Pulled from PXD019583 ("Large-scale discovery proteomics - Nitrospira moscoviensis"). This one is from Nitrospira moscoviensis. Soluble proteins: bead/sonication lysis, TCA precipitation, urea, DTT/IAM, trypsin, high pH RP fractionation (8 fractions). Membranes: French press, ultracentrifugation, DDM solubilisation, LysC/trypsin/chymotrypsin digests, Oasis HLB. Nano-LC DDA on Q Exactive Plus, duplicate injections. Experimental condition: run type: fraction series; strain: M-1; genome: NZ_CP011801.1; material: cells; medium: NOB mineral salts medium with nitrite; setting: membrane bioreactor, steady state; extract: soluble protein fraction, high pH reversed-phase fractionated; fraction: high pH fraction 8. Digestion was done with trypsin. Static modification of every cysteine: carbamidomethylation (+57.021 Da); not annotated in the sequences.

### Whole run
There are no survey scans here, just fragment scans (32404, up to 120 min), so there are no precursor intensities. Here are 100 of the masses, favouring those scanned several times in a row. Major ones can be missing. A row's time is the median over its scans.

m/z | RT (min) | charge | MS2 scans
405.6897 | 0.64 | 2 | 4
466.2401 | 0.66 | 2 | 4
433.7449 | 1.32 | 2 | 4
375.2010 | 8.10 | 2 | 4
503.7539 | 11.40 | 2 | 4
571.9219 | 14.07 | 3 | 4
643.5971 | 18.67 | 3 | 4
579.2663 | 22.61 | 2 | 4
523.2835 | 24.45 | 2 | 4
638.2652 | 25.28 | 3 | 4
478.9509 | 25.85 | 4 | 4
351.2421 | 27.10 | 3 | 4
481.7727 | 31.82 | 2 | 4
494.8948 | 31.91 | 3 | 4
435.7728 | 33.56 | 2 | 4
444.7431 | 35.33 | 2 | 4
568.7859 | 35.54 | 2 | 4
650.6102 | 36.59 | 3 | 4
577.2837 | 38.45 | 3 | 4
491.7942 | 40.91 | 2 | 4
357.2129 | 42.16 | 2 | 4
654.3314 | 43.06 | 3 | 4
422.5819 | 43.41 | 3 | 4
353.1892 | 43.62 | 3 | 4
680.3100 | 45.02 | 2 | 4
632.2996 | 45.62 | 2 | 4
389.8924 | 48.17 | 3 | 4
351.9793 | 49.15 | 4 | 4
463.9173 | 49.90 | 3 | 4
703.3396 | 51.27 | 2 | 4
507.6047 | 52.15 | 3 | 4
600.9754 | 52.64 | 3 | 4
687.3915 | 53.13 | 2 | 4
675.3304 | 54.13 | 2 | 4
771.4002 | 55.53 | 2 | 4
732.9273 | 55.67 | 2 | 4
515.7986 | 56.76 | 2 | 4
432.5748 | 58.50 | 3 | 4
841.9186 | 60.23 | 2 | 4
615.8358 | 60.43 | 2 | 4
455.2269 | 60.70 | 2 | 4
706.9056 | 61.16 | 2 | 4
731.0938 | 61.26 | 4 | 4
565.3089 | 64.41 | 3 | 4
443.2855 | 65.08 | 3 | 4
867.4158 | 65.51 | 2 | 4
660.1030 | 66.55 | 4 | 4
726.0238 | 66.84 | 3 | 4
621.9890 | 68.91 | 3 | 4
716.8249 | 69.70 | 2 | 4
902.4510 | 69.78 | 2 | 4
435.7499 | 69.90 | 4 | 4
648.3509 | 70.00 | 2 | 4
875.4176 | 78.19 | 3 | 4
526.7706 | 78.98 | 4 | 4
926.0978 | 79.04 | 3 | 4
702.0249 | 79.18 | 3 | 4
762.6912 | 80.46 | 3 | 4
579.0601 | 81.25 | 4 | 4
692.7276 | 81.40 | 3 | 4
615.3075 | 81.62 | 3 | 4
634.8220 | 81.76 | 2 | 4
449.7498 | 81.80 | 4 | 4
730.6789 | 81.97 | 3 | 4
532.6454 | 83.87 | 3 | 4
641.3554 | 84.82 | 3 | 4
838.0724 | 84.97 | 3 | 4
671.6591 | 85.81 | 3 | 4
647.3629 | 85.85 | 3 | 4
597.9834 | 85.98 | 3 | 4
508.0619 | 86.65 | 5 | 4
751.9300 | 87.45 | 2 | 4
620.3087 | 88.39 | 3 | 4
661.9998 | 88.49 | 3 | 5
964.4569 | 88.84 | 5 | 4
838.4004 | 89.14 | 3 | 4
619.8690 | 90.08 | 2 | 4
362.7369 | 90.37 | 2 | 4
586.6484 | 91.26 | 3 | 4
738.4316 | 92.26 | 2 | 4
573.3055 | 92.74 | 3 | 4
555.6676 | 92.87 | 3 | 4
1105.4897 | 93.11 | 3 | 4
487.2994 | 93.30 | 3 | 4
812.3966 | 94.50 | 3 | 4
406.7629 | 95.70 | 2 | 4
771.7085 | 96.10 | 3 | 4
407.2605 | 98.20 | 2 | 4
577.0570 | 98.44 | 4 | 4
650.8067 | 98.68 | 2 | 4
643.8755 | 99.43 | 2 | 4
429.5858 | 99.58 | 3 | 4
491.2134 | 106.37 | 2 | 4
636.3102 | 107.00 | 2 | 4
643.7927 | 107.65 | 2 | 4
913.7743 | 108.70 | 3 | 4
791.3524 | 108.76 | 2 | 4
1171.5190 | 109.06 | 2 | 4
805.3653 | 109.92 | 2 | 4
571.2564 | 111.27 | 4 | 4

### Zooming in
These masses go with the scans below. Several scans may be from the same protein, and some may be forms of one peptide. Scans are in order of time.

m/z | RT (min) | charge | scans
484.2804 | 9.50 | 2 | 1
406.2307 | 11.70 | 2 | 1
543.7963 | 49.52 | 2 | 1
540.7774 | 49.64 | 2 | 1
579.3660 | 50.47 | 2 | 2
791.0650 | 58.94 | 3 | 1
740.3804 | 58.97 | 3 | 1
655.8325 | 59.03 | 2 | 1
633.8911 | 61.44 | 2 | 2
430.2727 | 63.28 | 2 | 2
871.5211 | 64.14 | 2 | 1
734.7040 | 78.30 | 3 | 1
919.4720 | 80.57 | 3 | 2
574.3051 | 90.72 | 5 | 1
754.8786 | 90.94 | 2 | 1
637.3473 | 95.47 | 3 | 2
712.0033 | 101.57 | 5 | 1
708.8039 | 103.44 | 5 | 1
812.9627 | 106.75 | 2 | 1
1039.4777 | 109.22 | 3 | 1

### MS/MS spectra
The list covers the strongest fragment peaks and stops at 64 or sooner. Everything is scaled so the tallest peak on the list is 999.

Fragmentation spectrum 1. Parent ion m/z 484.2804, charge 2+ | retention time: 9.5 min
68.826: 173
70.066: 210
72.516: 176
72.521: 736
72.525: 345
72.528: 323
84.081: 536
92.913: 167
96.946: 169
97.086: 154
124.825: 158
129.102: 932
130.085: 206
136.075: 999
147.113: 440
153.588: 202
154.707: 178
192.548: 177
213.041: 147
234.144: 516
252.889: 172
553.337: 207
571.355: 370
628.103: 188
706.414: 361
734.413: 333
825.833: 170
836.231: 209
ID: RIVTTYSK - fairly high, 90%
Peak labels:
immonium K-NH3 84.08
y1-H2O 129.10
y1-NH3 130.09
immonium Y 136.08
y1 147.11
y2 234.14
b5-H2O 553.34
b5 571.36
b6 734.41

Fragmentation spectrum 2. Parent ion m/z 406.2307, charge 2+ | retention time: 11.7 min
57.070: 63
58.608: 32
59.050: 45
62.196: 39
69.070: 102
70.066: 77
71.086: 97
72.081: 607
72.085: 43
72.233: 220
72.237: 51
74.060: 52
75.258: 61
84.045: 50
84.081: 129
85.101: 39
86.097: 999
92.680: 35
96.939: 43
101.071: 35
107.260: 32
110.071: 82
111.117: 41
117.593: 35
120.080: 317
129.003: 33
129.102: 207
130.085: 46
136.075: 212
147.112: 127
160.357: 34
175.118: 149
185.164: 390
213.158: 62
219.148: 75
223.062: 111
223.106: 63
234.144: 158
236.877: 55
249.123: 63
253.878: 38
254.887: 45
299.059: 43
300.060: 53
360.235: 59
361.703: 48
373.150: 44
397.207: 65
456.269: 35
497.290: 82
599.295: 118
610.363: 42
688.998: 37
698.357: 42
ID: IVTTYSK - fairly high, 95%
Peak labels:
immonium V 72.08
immonium T 74.06
immonium K-NH3 84.08
immonium L/I 86.10
y1-H2O 129.10
y1-NH3 130.09
immonium Y 136.08
y1 147.11
a2 185.16
b2 213.16
y2 234.14
y3 397.21
y5 599.30

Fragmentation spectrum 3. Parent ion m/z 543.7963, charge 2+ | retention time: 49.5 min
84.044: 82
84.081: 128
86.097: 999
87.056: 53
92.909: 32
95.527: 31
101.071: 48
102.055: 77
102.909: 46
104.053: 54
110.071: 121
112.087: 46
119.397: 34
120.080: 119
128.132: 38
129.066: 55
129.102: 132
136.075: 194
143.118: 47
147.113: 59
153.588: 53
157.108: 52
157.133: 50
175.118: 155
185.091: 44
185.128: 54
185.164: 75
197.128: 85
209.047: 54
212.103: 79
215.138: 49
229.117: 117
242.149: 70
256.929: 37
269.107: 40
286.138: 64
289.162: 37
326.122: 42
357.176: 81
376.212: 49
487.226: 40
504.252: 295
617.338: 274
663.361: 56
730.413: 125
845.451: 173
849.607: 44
ID: AGLDLLSQGGR - high, 99%
Peak labels:
immonium Q-NH3 84.04
immonium L/I 86.10
a2 101.07
immonium R-NH3 112.09
b2 129.07
y1-H2O 157.11
y1 175.12
internal LD 229.12
b3 242.15
internal GLD 286.14
y3 289.16
b4 357.18
y5-NH3 487.23
y5 504.25
y6 617.34
y7 730.41
y8 845.45

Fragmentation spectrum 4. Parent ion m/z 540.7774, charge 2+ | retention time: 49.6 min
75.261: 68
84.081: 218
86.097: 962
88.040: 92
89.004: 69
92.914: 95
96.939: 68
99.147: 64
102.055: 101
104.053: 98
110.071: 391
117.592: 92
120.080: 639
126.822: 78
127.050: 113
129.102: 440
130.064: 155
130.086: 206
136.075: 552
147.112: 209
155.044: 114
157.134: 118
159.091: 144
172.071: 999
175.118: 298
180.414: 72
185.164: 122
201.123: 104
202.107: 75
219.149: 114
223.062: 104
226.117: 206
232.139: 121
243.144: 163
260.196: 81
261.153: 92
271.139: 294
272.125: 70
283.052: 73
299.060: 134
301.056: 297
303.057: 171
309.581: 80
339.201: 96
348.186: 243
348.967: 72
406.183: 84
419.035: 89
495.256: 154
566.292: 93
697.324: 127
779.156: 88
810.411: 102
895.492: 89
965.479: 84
ID: GNVLMAFSNK - high, 99%
Peak labels:
immonium K-NH3 84.08
immonium L/I 86.10
immonium M 104.05
immonium F 120.08
y1-H2O 129.10
y1-NH3 130.09
y1 147.11
b2-NH3 155.04
b2 172.07
a3 243.14
y2 261.15
b3 271.14
y3 348.19
y4 495.26
y5 566.29
y6 697.32
y7 810.41

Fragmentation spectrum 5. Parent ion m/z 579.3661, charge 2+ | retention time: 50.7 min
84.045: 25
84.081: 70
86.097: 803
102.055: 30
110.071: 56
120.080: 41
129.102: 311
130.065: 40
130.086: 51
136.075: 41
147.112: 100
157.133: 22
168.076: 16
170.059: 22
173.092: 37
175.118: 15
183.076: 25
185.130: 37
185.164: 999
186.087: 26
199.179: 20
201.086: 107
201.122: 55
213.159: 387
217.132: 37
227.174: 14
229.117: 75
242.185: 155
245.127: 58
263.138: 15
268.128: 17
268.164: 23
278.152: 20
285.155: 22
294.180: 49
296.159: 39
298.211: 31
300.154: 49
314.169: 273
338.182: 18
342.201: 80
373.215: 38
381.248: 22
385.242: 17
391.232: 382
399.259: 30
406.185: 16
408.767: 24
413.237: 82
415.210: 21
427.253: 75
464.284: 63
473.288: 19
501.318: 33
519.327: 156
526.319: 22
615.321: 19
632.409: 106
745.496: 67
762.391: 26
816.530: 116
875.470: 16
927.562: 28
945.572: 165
ID: LVEAIIKPFK - high, 99%
Peak labels:
immonium E-H2O 84.05
immonium K-NH3 84.08
immonium L/I 86.10
immonium E 102.06
immonium F 120.08
y1-H2O 129.10
y1-NH3 130.09
y1 147.11
internal EA-CO 173.09
internal EA-H2O 183.08
a2 185.16
internal II-CO 199.18
internal EA 201.09
internal VE-CO 201.12
b2 213.16
internal PF-CO 217.13
internal II 227.17
internal VE 229.12
internal IK 242.19
internal PF 245.13
y2 294.18
internal EAI-H2O 296.16
internal AII 298.21
internal VEA 300.15
internal EAI 314.17
b3 342.20
a4 385.24
y3 391.23
y7++ 408.77
b4 413.24
internal EAII 427.25
y8-H2O++ 464.28
y8++ 473.29
y4-H2O 501.32
y4 519.33
b5 526.32
y5 632.41
y6 745.50
y7 816.53
y8-H2O 927.56
y8 945.57
Another precursor seems to contribute: QGVLFSLHMK (2+, m/z 580.31): b2 186.09, y2 278.15, b3 285.16, y3 415.21, y5 615.32, y6 762.39

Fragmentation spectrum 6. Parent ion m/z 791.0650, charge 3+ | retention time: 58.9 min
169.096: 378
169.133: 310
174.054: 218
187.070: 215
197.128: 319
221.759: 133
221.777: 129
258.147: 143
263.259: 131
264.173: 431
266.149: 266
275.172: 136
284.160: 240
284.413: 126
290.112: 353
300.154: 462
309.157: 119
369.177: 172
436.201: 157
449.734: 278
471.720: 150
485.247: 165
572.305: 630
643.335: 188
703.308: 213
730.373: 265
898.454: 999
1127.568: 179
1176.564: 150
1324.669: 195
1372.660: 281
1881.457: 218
ID: DALAPAFQGKPVDTTEENLQAR - low, 60%
Peak labels:
b2 187.07
b3 300.15
y6 730.37
y12 1372.66

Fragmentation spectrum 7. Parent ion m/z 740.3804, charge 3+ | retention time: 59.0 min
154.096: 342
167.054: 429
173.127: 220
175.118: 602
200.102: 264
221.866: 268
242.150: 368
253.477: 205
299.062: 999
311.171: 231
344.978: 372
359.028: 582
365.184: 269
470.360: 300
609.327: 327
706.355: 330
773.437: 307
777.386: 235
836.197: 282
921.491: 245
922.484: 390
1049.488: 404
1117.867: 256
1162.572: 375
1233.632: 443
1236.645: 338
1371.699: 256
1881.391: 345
ID: QATVIAAGHHALSNAAAVMTER - fairly high, 90%
Peak labels:
y1 175.12
b2 200.10
internal AAV 242.15
y6 706.36
y7 777.39
y10 1049.49
y11 1162.57
y12 1233.63
b14 1371.70

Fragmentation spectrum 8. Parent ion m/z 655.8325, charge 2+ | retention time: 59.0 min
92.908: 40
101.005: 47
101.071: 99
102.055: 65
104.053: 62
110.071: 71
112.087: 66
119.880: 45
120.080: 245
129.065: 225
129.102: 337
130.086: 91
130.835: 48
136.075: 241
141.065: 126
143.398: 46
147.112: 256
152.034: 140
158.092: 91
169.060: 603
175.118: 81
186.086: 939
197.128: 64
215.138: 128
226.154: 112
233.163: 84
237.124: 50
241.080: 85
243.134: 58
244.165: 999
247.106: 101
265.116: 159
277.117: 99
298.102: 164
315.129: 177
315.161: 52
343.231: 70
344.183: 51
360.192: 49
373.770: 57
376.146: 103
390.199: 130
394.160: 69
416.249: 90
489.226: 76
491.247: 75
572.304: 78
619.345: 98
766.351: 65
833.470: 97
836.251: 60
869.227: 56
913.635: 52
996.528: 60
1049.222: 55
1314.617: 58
ID: GQEYTIEFVPK - high, 99%
Peak labels:
immonium Q 101.07
immonium E 102.06
immonium F 120.08
y1-H2O 129.10
y1-NH3 130.09
immonium Y 136.08
y1 147.11
a2 158.09
b2-NH3 169.06
b2 186.09
internal VP 197.13
internal TI 215.14
y2-H2O 226.15
internal YT-CO 237.12
internal IE 243.13
y2 244.17
internal YT-H2O 247.11
internal YT 265.12
internal EF 277.12
b3-NH3 298.10
b3 315.13
y3 343.23
internal EYT-H2O 376.15
internal IEF 390.20
internal EYT 394.16
internal TIEF 491.25
y5 619.35
y7 833.47
y8 996.53

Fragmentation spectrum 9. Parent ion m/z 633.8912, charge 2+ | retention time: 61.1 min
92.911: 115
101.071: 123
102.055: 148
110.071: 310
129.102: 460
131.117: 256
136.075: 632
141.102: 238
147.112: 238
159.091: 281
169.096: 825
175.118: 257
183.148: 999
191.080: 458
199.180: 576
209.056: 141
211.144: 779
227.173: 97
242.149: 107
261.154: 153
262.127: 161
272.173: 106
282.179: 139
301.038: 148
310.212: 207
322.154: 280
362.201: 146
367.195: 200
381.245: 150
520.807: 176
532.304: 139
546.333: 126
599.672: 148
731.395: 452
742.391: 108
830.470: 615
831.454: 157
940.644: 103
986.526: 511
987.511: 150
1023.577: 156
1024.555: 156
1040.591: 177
ID: LLPLVAQGLTNK - high, 99%
Peak labels:
immonium Q 101.07
y1-H2O 129.10
y1 147.11
a2 199.18
b2 227.17
y2 261.15
internal PLV 310.21
y3 362.20
internal PLVA 381.25
y10++ 520.81
y5 532.30
y7 731.40
y8 830.47
y10-NH3 1023.58
y10 1040.59

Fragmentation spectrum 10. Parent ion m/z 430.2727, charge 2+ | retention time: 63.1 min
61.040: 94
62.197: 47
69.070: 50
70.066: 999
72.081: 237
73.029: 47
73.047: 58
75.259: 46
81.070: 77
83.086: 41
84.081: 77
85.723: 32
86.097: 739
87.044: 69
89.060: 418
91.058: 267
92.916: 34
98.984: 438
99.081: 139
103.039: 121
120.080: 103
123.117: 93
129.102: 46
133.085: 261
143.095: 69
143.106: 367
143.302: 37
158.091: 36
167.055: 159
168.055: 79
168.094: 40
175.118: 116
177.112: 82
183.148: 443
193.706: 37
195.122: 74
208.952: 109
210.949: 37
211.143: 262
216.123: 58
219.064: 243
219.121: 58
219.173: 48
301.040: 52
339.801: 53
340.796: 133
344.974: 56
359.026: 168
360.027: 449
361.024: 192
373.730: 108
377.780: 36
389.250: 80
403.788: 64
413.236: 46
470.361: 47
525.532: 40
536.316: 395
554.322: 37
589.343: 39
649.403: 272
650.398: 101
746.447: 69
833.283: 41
ID: LPLFTLR - high, 99%
Peak labels:
immonium P 70.07
immonium L/I 86.10
immonium F 120.08
y1-NH3 158.09
y1 175.12
a2 183.15
b2 211.14
y6++ 373.73
y3 389.25
y4 536.32
y5 649.40
y6 746.45

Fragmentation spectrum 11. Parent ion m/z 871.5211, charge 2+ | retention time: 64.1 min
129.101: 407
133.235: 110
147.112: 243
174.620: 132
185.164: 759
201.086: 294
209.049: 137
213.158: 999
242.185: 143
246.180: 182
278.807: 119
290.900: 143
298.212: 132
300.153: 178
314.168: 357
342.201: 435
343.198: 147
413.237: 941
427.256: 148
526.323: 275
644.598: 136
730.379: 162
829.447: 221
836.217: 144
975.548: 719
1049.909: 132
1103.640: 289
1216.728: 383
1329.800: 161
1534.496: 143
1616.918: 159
Compared with scan 5, the neutral mass is about 584.31 Da heavier. The peaks in common include scan 5's b2, b3, b4, b5 and y1. Shifted by that mass: scan 5's y3 to 975.55 (y8 here), y4 to 1103.64 (y9 here), y5 to 1216.73 (y10 here), y6 to 1329.80 (y11 here).
ID: LVEAIIKPFKLDEVK - high, 99%
Peak labels:
y1-H2O 129.10
y1 147.11
a2 185.16
internal EA 201.09
b2 213.16
internal IK 242.19
y2 246.18
internal AII 298.21
internal VEA 300.15
internal EAI 314.17
b3 342.20
b4 413.24
internal EAII 427.26
b5 526.32
internal PFKLDE 730.38
y8 975.55
y9 1103.64
y10 1216.73
y11 1329.80

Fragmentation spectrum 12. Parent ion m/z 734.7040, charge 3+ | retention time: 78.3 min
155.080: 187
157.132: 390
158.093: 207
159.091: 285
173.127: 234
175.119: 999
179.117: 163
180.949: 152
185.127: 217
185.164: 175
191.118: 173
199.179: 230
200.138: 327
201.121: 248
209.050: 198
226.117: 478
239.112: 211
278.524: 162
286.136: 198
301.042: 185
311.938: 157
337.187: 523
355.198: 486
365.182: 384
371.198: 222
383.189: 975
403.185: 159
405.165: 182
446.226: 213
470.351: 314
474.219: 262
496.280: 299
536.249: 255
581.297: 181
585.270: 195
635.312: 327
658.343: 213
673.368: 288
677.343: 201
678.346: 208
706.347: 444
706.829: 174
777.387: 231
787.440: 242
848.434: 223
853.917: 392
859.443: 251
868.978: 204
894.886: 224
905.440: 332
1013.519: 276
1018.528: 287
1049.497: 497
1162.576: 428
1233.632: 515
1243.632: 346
Relative to scan 7, this peptide measures about 17.03 Da lighter. Shared peaks include scan 7's y1, y6, y7, y10, y11 and y12.
ID: [-17.0265]-QATVIAAGHHALSNAAAVMTER - high, 99%
Peak labels:
a2 155.08
internal IA-CO 157.13
y1-NH3 158.09
internal TV-CO 173.13
y1 175.12
internal IA 185.13
internal TV 201.12
a4 355.20
b4-H2O 365.18
b4 383.19
b5 496.28
y4 536.25
y5 635.31
y13-NH3++ 677.34
b8-NH3 678.35
y6 706.35
y7 777.39
y8 848.43
y17++ 853.92
y10 1049.50
y11 1162.58
y12 1233.63

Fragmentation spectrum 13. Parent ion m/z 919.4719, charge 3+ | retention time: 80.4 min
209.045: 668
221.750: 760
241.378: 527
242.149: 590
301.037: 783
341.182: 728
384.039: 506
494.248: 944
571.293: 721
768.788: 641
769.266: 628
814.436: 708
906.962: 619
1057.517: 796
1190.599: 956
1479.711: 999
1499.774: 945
ID: unassigned

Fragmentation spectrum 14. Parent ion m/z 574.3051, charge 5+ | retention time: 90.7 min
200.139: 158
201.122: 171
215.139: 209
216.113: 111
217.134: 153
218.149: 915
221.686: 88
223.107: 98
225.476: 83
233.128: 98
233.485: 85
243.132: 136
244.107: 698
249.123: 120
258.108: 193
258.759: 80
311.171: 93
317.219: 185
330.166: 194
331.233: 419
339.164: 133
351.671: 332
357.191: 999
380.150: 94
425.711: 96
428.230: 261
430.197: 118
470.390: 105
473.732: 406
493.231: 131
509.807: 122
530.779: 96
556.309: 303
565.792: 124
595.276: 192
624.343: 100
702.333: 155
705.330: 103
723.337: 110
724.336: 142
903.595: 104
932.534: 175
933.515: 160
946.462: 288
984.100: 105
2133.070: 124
ID: TDIAKPLHGLGSGVFEIALPFHGDAFR with an M+2 precursor - low, 60%
Peak labels:
b3 330.17
y6++ 351.67
y8++ 473.73
y10++ 565.79
b13++ 624.34
y6 702.33
b9 933.52
y8 946.46

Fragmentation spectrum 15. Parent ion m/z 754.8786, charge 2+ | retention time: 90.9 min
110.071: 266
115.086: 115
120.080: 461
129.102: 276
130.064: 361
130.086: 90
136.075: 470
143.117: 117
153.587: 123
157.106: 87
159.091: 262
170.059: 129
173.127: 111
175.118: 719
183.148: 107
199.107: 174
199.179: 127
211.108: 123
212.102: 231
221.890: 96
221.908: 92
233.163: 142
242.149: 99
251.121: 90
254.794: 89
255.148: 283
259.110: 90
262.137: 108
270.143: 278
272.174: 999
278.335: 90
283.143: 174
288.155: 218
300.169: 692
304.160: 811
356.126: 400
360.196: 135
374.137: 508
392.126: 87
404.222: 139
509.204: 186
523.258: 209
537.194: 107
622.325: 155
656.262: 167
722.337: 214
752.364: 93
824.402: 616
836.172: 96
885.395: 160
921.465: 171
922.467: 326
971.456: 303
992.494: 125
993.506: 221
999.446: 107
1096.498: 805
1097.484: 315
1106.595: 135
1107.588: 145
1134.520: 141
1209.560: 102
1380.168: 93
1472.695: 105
ID: WLLPNYGVFDER - high, 99%
Peak labels:
immonium F 120.08
immonium Y 136.08
y1-H2O 157.11
immonium W 159.09
y1 175.12
a2 272.17
b2 300.17
y2 304.16
y6 722.34
y7 885.40
y8 999.45
y9 1096.50

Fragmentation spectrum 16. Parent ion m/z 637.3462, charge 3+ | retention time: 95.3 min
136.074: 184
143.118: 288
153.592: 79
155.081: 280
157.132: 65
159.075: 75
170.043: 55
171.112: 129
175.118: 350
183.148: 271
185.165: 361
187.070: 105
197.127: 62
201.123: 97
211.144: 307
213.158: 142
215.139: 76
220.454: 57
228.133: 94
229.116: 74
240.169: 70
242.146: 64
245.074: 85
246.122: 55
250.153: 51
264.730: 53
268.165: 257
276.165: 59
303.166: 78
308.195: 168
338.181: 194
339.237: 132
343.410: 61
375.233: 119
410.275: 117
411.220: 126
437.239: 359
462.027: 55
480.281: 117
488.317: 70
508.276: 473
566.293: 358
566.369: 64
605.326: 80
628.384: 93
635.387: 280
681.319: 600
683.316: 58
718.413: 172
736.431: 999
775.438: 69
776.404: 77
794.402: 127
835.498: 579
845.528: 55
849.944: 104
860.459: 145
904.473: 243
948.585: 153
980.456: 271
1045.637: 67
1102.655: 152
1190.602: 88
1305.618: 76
ID: LVPPLEAPLGELDEVYR - high, 99%
Peak labels:
immonium Y 136.07
y1 175.12
a2 185.17
b2 213.16
internal PLG 268.17
internal PPL 308.20
y2 338.18
internal PLEA 411.22
internal PPLE 437.24
internal PPLEA 508.28
y4 566.29
internal PPLEAP 605.33
y5 681.32
y6 794.40
y8 980.46
y10 1190.60
Another precursor seems to contribute: GLGPLVTFLVTR (2+, m/z 636.89): b2 171.11, b3 228.13, y2 276.17, y3 375.23, y4 488.32, y5 635.39, y6 736.43, y7 835.50, y8 948.59, y9 1045.64, y10 1102.66

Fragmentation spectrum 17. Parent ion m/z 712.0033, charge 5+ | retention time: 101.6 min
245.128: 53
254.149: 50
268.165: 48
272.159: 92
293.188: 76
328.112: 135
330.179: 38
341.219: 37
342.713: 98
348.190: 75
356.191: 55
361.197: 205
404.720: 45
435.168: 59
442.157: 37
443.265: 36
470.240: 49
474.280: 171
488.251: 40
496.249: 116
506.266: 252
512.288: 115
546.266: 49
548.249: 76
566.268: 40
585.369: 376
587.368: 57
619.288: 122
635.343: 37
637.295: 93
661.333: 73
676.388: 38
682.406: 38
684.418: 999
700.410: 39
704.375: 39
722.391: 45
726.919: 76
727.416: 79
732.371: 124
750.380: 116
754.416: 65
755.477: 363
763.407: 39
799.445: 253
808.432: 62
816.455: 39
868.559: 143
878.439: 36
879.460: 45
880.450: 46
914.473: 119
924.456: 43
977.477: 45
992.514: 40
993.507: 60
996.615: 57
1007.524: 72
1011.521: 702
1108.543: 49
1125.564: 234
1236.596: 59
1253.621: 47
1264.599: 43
ID: LVEAIIKPFKLDEVKDALLEIGIQGM[+15.9949]TVTEVK - low, 60%
Peak labels:
y6-NH3++ 330.18
y9-NH3++ 496.25
y6 676.39
b12++ 684.42
y8 880.45

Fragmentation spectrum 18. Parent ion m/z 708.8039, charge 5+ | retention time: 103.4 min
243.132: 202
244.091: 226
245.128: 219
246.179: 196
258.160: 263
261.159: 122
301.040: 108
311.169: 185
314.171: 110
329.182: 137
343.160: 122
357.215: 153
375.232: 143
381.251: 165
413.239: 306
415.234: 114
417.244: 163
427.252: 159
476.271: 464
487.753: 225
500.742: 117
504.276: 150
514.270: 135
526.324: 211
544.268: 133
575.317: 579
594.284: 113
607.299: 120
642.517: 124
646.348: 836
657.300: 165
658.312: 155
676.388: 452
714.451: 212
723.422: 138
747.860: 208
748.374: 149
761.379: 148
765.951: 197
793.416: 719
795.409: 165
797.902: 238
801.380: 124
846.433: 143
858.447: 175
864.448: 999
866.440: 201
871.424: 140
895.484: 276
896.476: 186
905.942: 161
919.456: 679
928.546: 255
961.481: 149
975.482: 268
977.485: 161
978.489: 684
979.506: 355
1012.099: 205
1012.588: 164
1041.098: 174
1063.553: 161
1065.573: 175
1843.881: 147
Relative to scan 11, this peptide measures about 1797.96 Da heavier. The peaks in common include that scan's b4, b5 and y2.
ID: LVEAIIKPFKLDEVKDALLEIGIQGMTVTEVK - low, 60%
Peak labels:
y2 246.18
internal EAI 314.17
y3-H2O 357.22
b4 413.24
internal EAII 427.25
y4 476.27
y9-H2O++ 487.75
b5 526.32
y6 676.39
y8-H2O 846.43
y8 864.45
y9-NH3 975.48
b18++ 1012.10

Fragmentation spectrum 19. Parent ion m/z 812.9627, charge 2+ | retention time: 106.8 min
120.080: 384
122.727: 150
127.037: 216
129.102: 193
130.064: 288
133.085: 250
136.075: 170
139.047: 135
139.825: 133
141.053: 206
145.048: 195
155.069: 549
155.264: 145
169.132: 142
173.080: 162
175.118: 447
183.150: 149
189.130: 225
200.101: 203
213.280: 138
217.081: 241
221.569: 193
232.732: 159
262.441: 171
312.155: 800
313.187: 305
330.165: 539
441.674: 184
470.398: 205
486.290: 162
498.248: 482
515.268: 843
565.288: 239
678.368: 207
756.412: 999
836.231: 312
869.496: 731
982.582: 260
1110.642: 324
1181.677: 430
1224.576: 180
ID: DTLLAQILGALPGWR with an M+1 precursor - high, 99%
Peak labels:
y1 175.12
internal AQ 200.10
b2 217.08
b3-H2O 312.16
internal LAQ 313.19
b3 330.17
y4-NH3 498.25
y4 515.27
y7 756.41
y8 869.50
y9 982.58
y10 1110.64
y11 1181.68

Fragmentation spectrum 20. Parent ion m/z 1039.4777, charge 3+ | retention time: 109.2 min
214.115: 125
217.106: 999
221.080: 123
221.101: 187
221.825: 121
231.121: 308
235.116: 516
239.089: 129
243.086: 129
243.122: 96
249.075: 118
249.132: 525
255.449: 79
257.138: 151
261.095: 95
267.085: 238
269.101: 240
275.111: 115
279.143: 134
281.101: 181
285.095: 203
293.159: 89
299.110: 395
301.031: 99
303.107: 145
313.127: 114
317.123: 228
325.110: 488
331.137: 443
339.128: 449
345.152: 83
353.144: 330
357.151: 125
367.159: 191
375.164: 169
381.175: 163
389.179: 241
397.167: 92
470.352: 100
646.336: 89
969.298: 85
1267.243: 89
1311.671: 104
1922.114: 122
ID: unassigned

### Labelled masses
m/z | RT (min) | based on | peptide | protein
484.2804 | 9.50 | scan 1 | RIVTTYSK | nadE
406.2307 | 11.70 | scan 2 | IVTTYSK | nadE
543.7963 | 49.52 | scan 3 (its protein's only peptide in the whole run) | AGLDLLSQGGR | Glycosyltransferase RgtA/B/C/D-like domain-containing protein (A0A0K2GGV3) (rests on one peptide)
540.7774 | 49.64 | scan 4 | GNVLMAFSNK | nadE
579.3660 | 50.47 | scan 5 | LVEAIIKPFK | glnB
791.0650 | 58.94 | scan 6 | DALAPAFQGKPVDTTEENLQAR (uncertain) | nadE, if the peptide is right
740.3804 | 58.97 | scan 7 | QATVIAAGHHALSNAAAVMTER | nadE
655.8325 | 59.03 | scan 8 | GQEYTIEFVPK | glnB
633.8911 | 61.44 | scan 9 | LLPLVAQGLTNK | devR
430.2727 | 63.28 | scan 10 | LPLFTLR | nadE
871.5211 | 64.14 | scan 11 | LVEAIIKPFKLDEVK | glnB
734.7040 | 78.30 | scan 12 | [-17.0265]-QATVIAAGHHALSNAAAVMTER | nadE
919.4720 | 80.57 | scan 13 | unassigned | -
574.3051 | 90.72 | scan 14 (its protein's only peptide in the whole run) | TDIAKPLHGLGSGVFEIALPFHGDAFR with an M+2 precursor (uncertain) | Type II toxin-antitoxin system RelE/ParE family toxin (A0A0K2GAW2), if the peptide is right (rests on one peptide)
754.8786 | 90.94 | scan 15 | WLLPNYGVFDER | nadE
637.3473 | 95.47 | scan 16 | LVPPLEAPLGELDEVYR | nadE
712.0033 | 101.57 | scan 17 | LVEAIIKPFKLDEVKDALLEIGIQGM[+15.9949]TVTEVK (uncertain) | glnB, if the peptide is right
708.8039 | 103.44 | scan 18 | LVEAIIKPFKLDEVKDALLEIGIQGMTVTEVK (uncertain) | glnB, if the peptide is right
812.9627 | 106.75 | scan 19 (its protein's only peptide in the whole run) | DTLLAQILGALPGWR with an M+1 precursor | Glycosyltransferase RgtA/B/C/D-like domain-containing protein (A0A0K2GGV3) (rests on one peptide)
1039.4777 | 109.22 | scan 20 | unassigned | -

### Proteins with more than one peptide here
- Scans 1, 2, 4, 7, 10, 12, 15 and 16: 7 peptides of Glutamine-dependent NAD(+) synthetase (nadE, A0A0K2G9R3). These scans cover residues 98-139, 148-154, 301-317 and 428-437 of its 590 residues. Scan 6 may belong here too.
- Scans 3 and 19: 2 peptides of Glycosyltransferase RgtA/B/C/D-like domain-containing protein (NITMOv2_3682, A0A0K2GGV3). These scans cover residues 35-45 and 464-478 of its 520 residues.
- Scans 5, 8 and 11: 3 peptides of Nitrogen regulatory protein PII (glnB, A0A0K2G9Q0). These scans cover residues 3-17 and 48-58 of its 112 residues. Scans 17 and 18 may belong here too.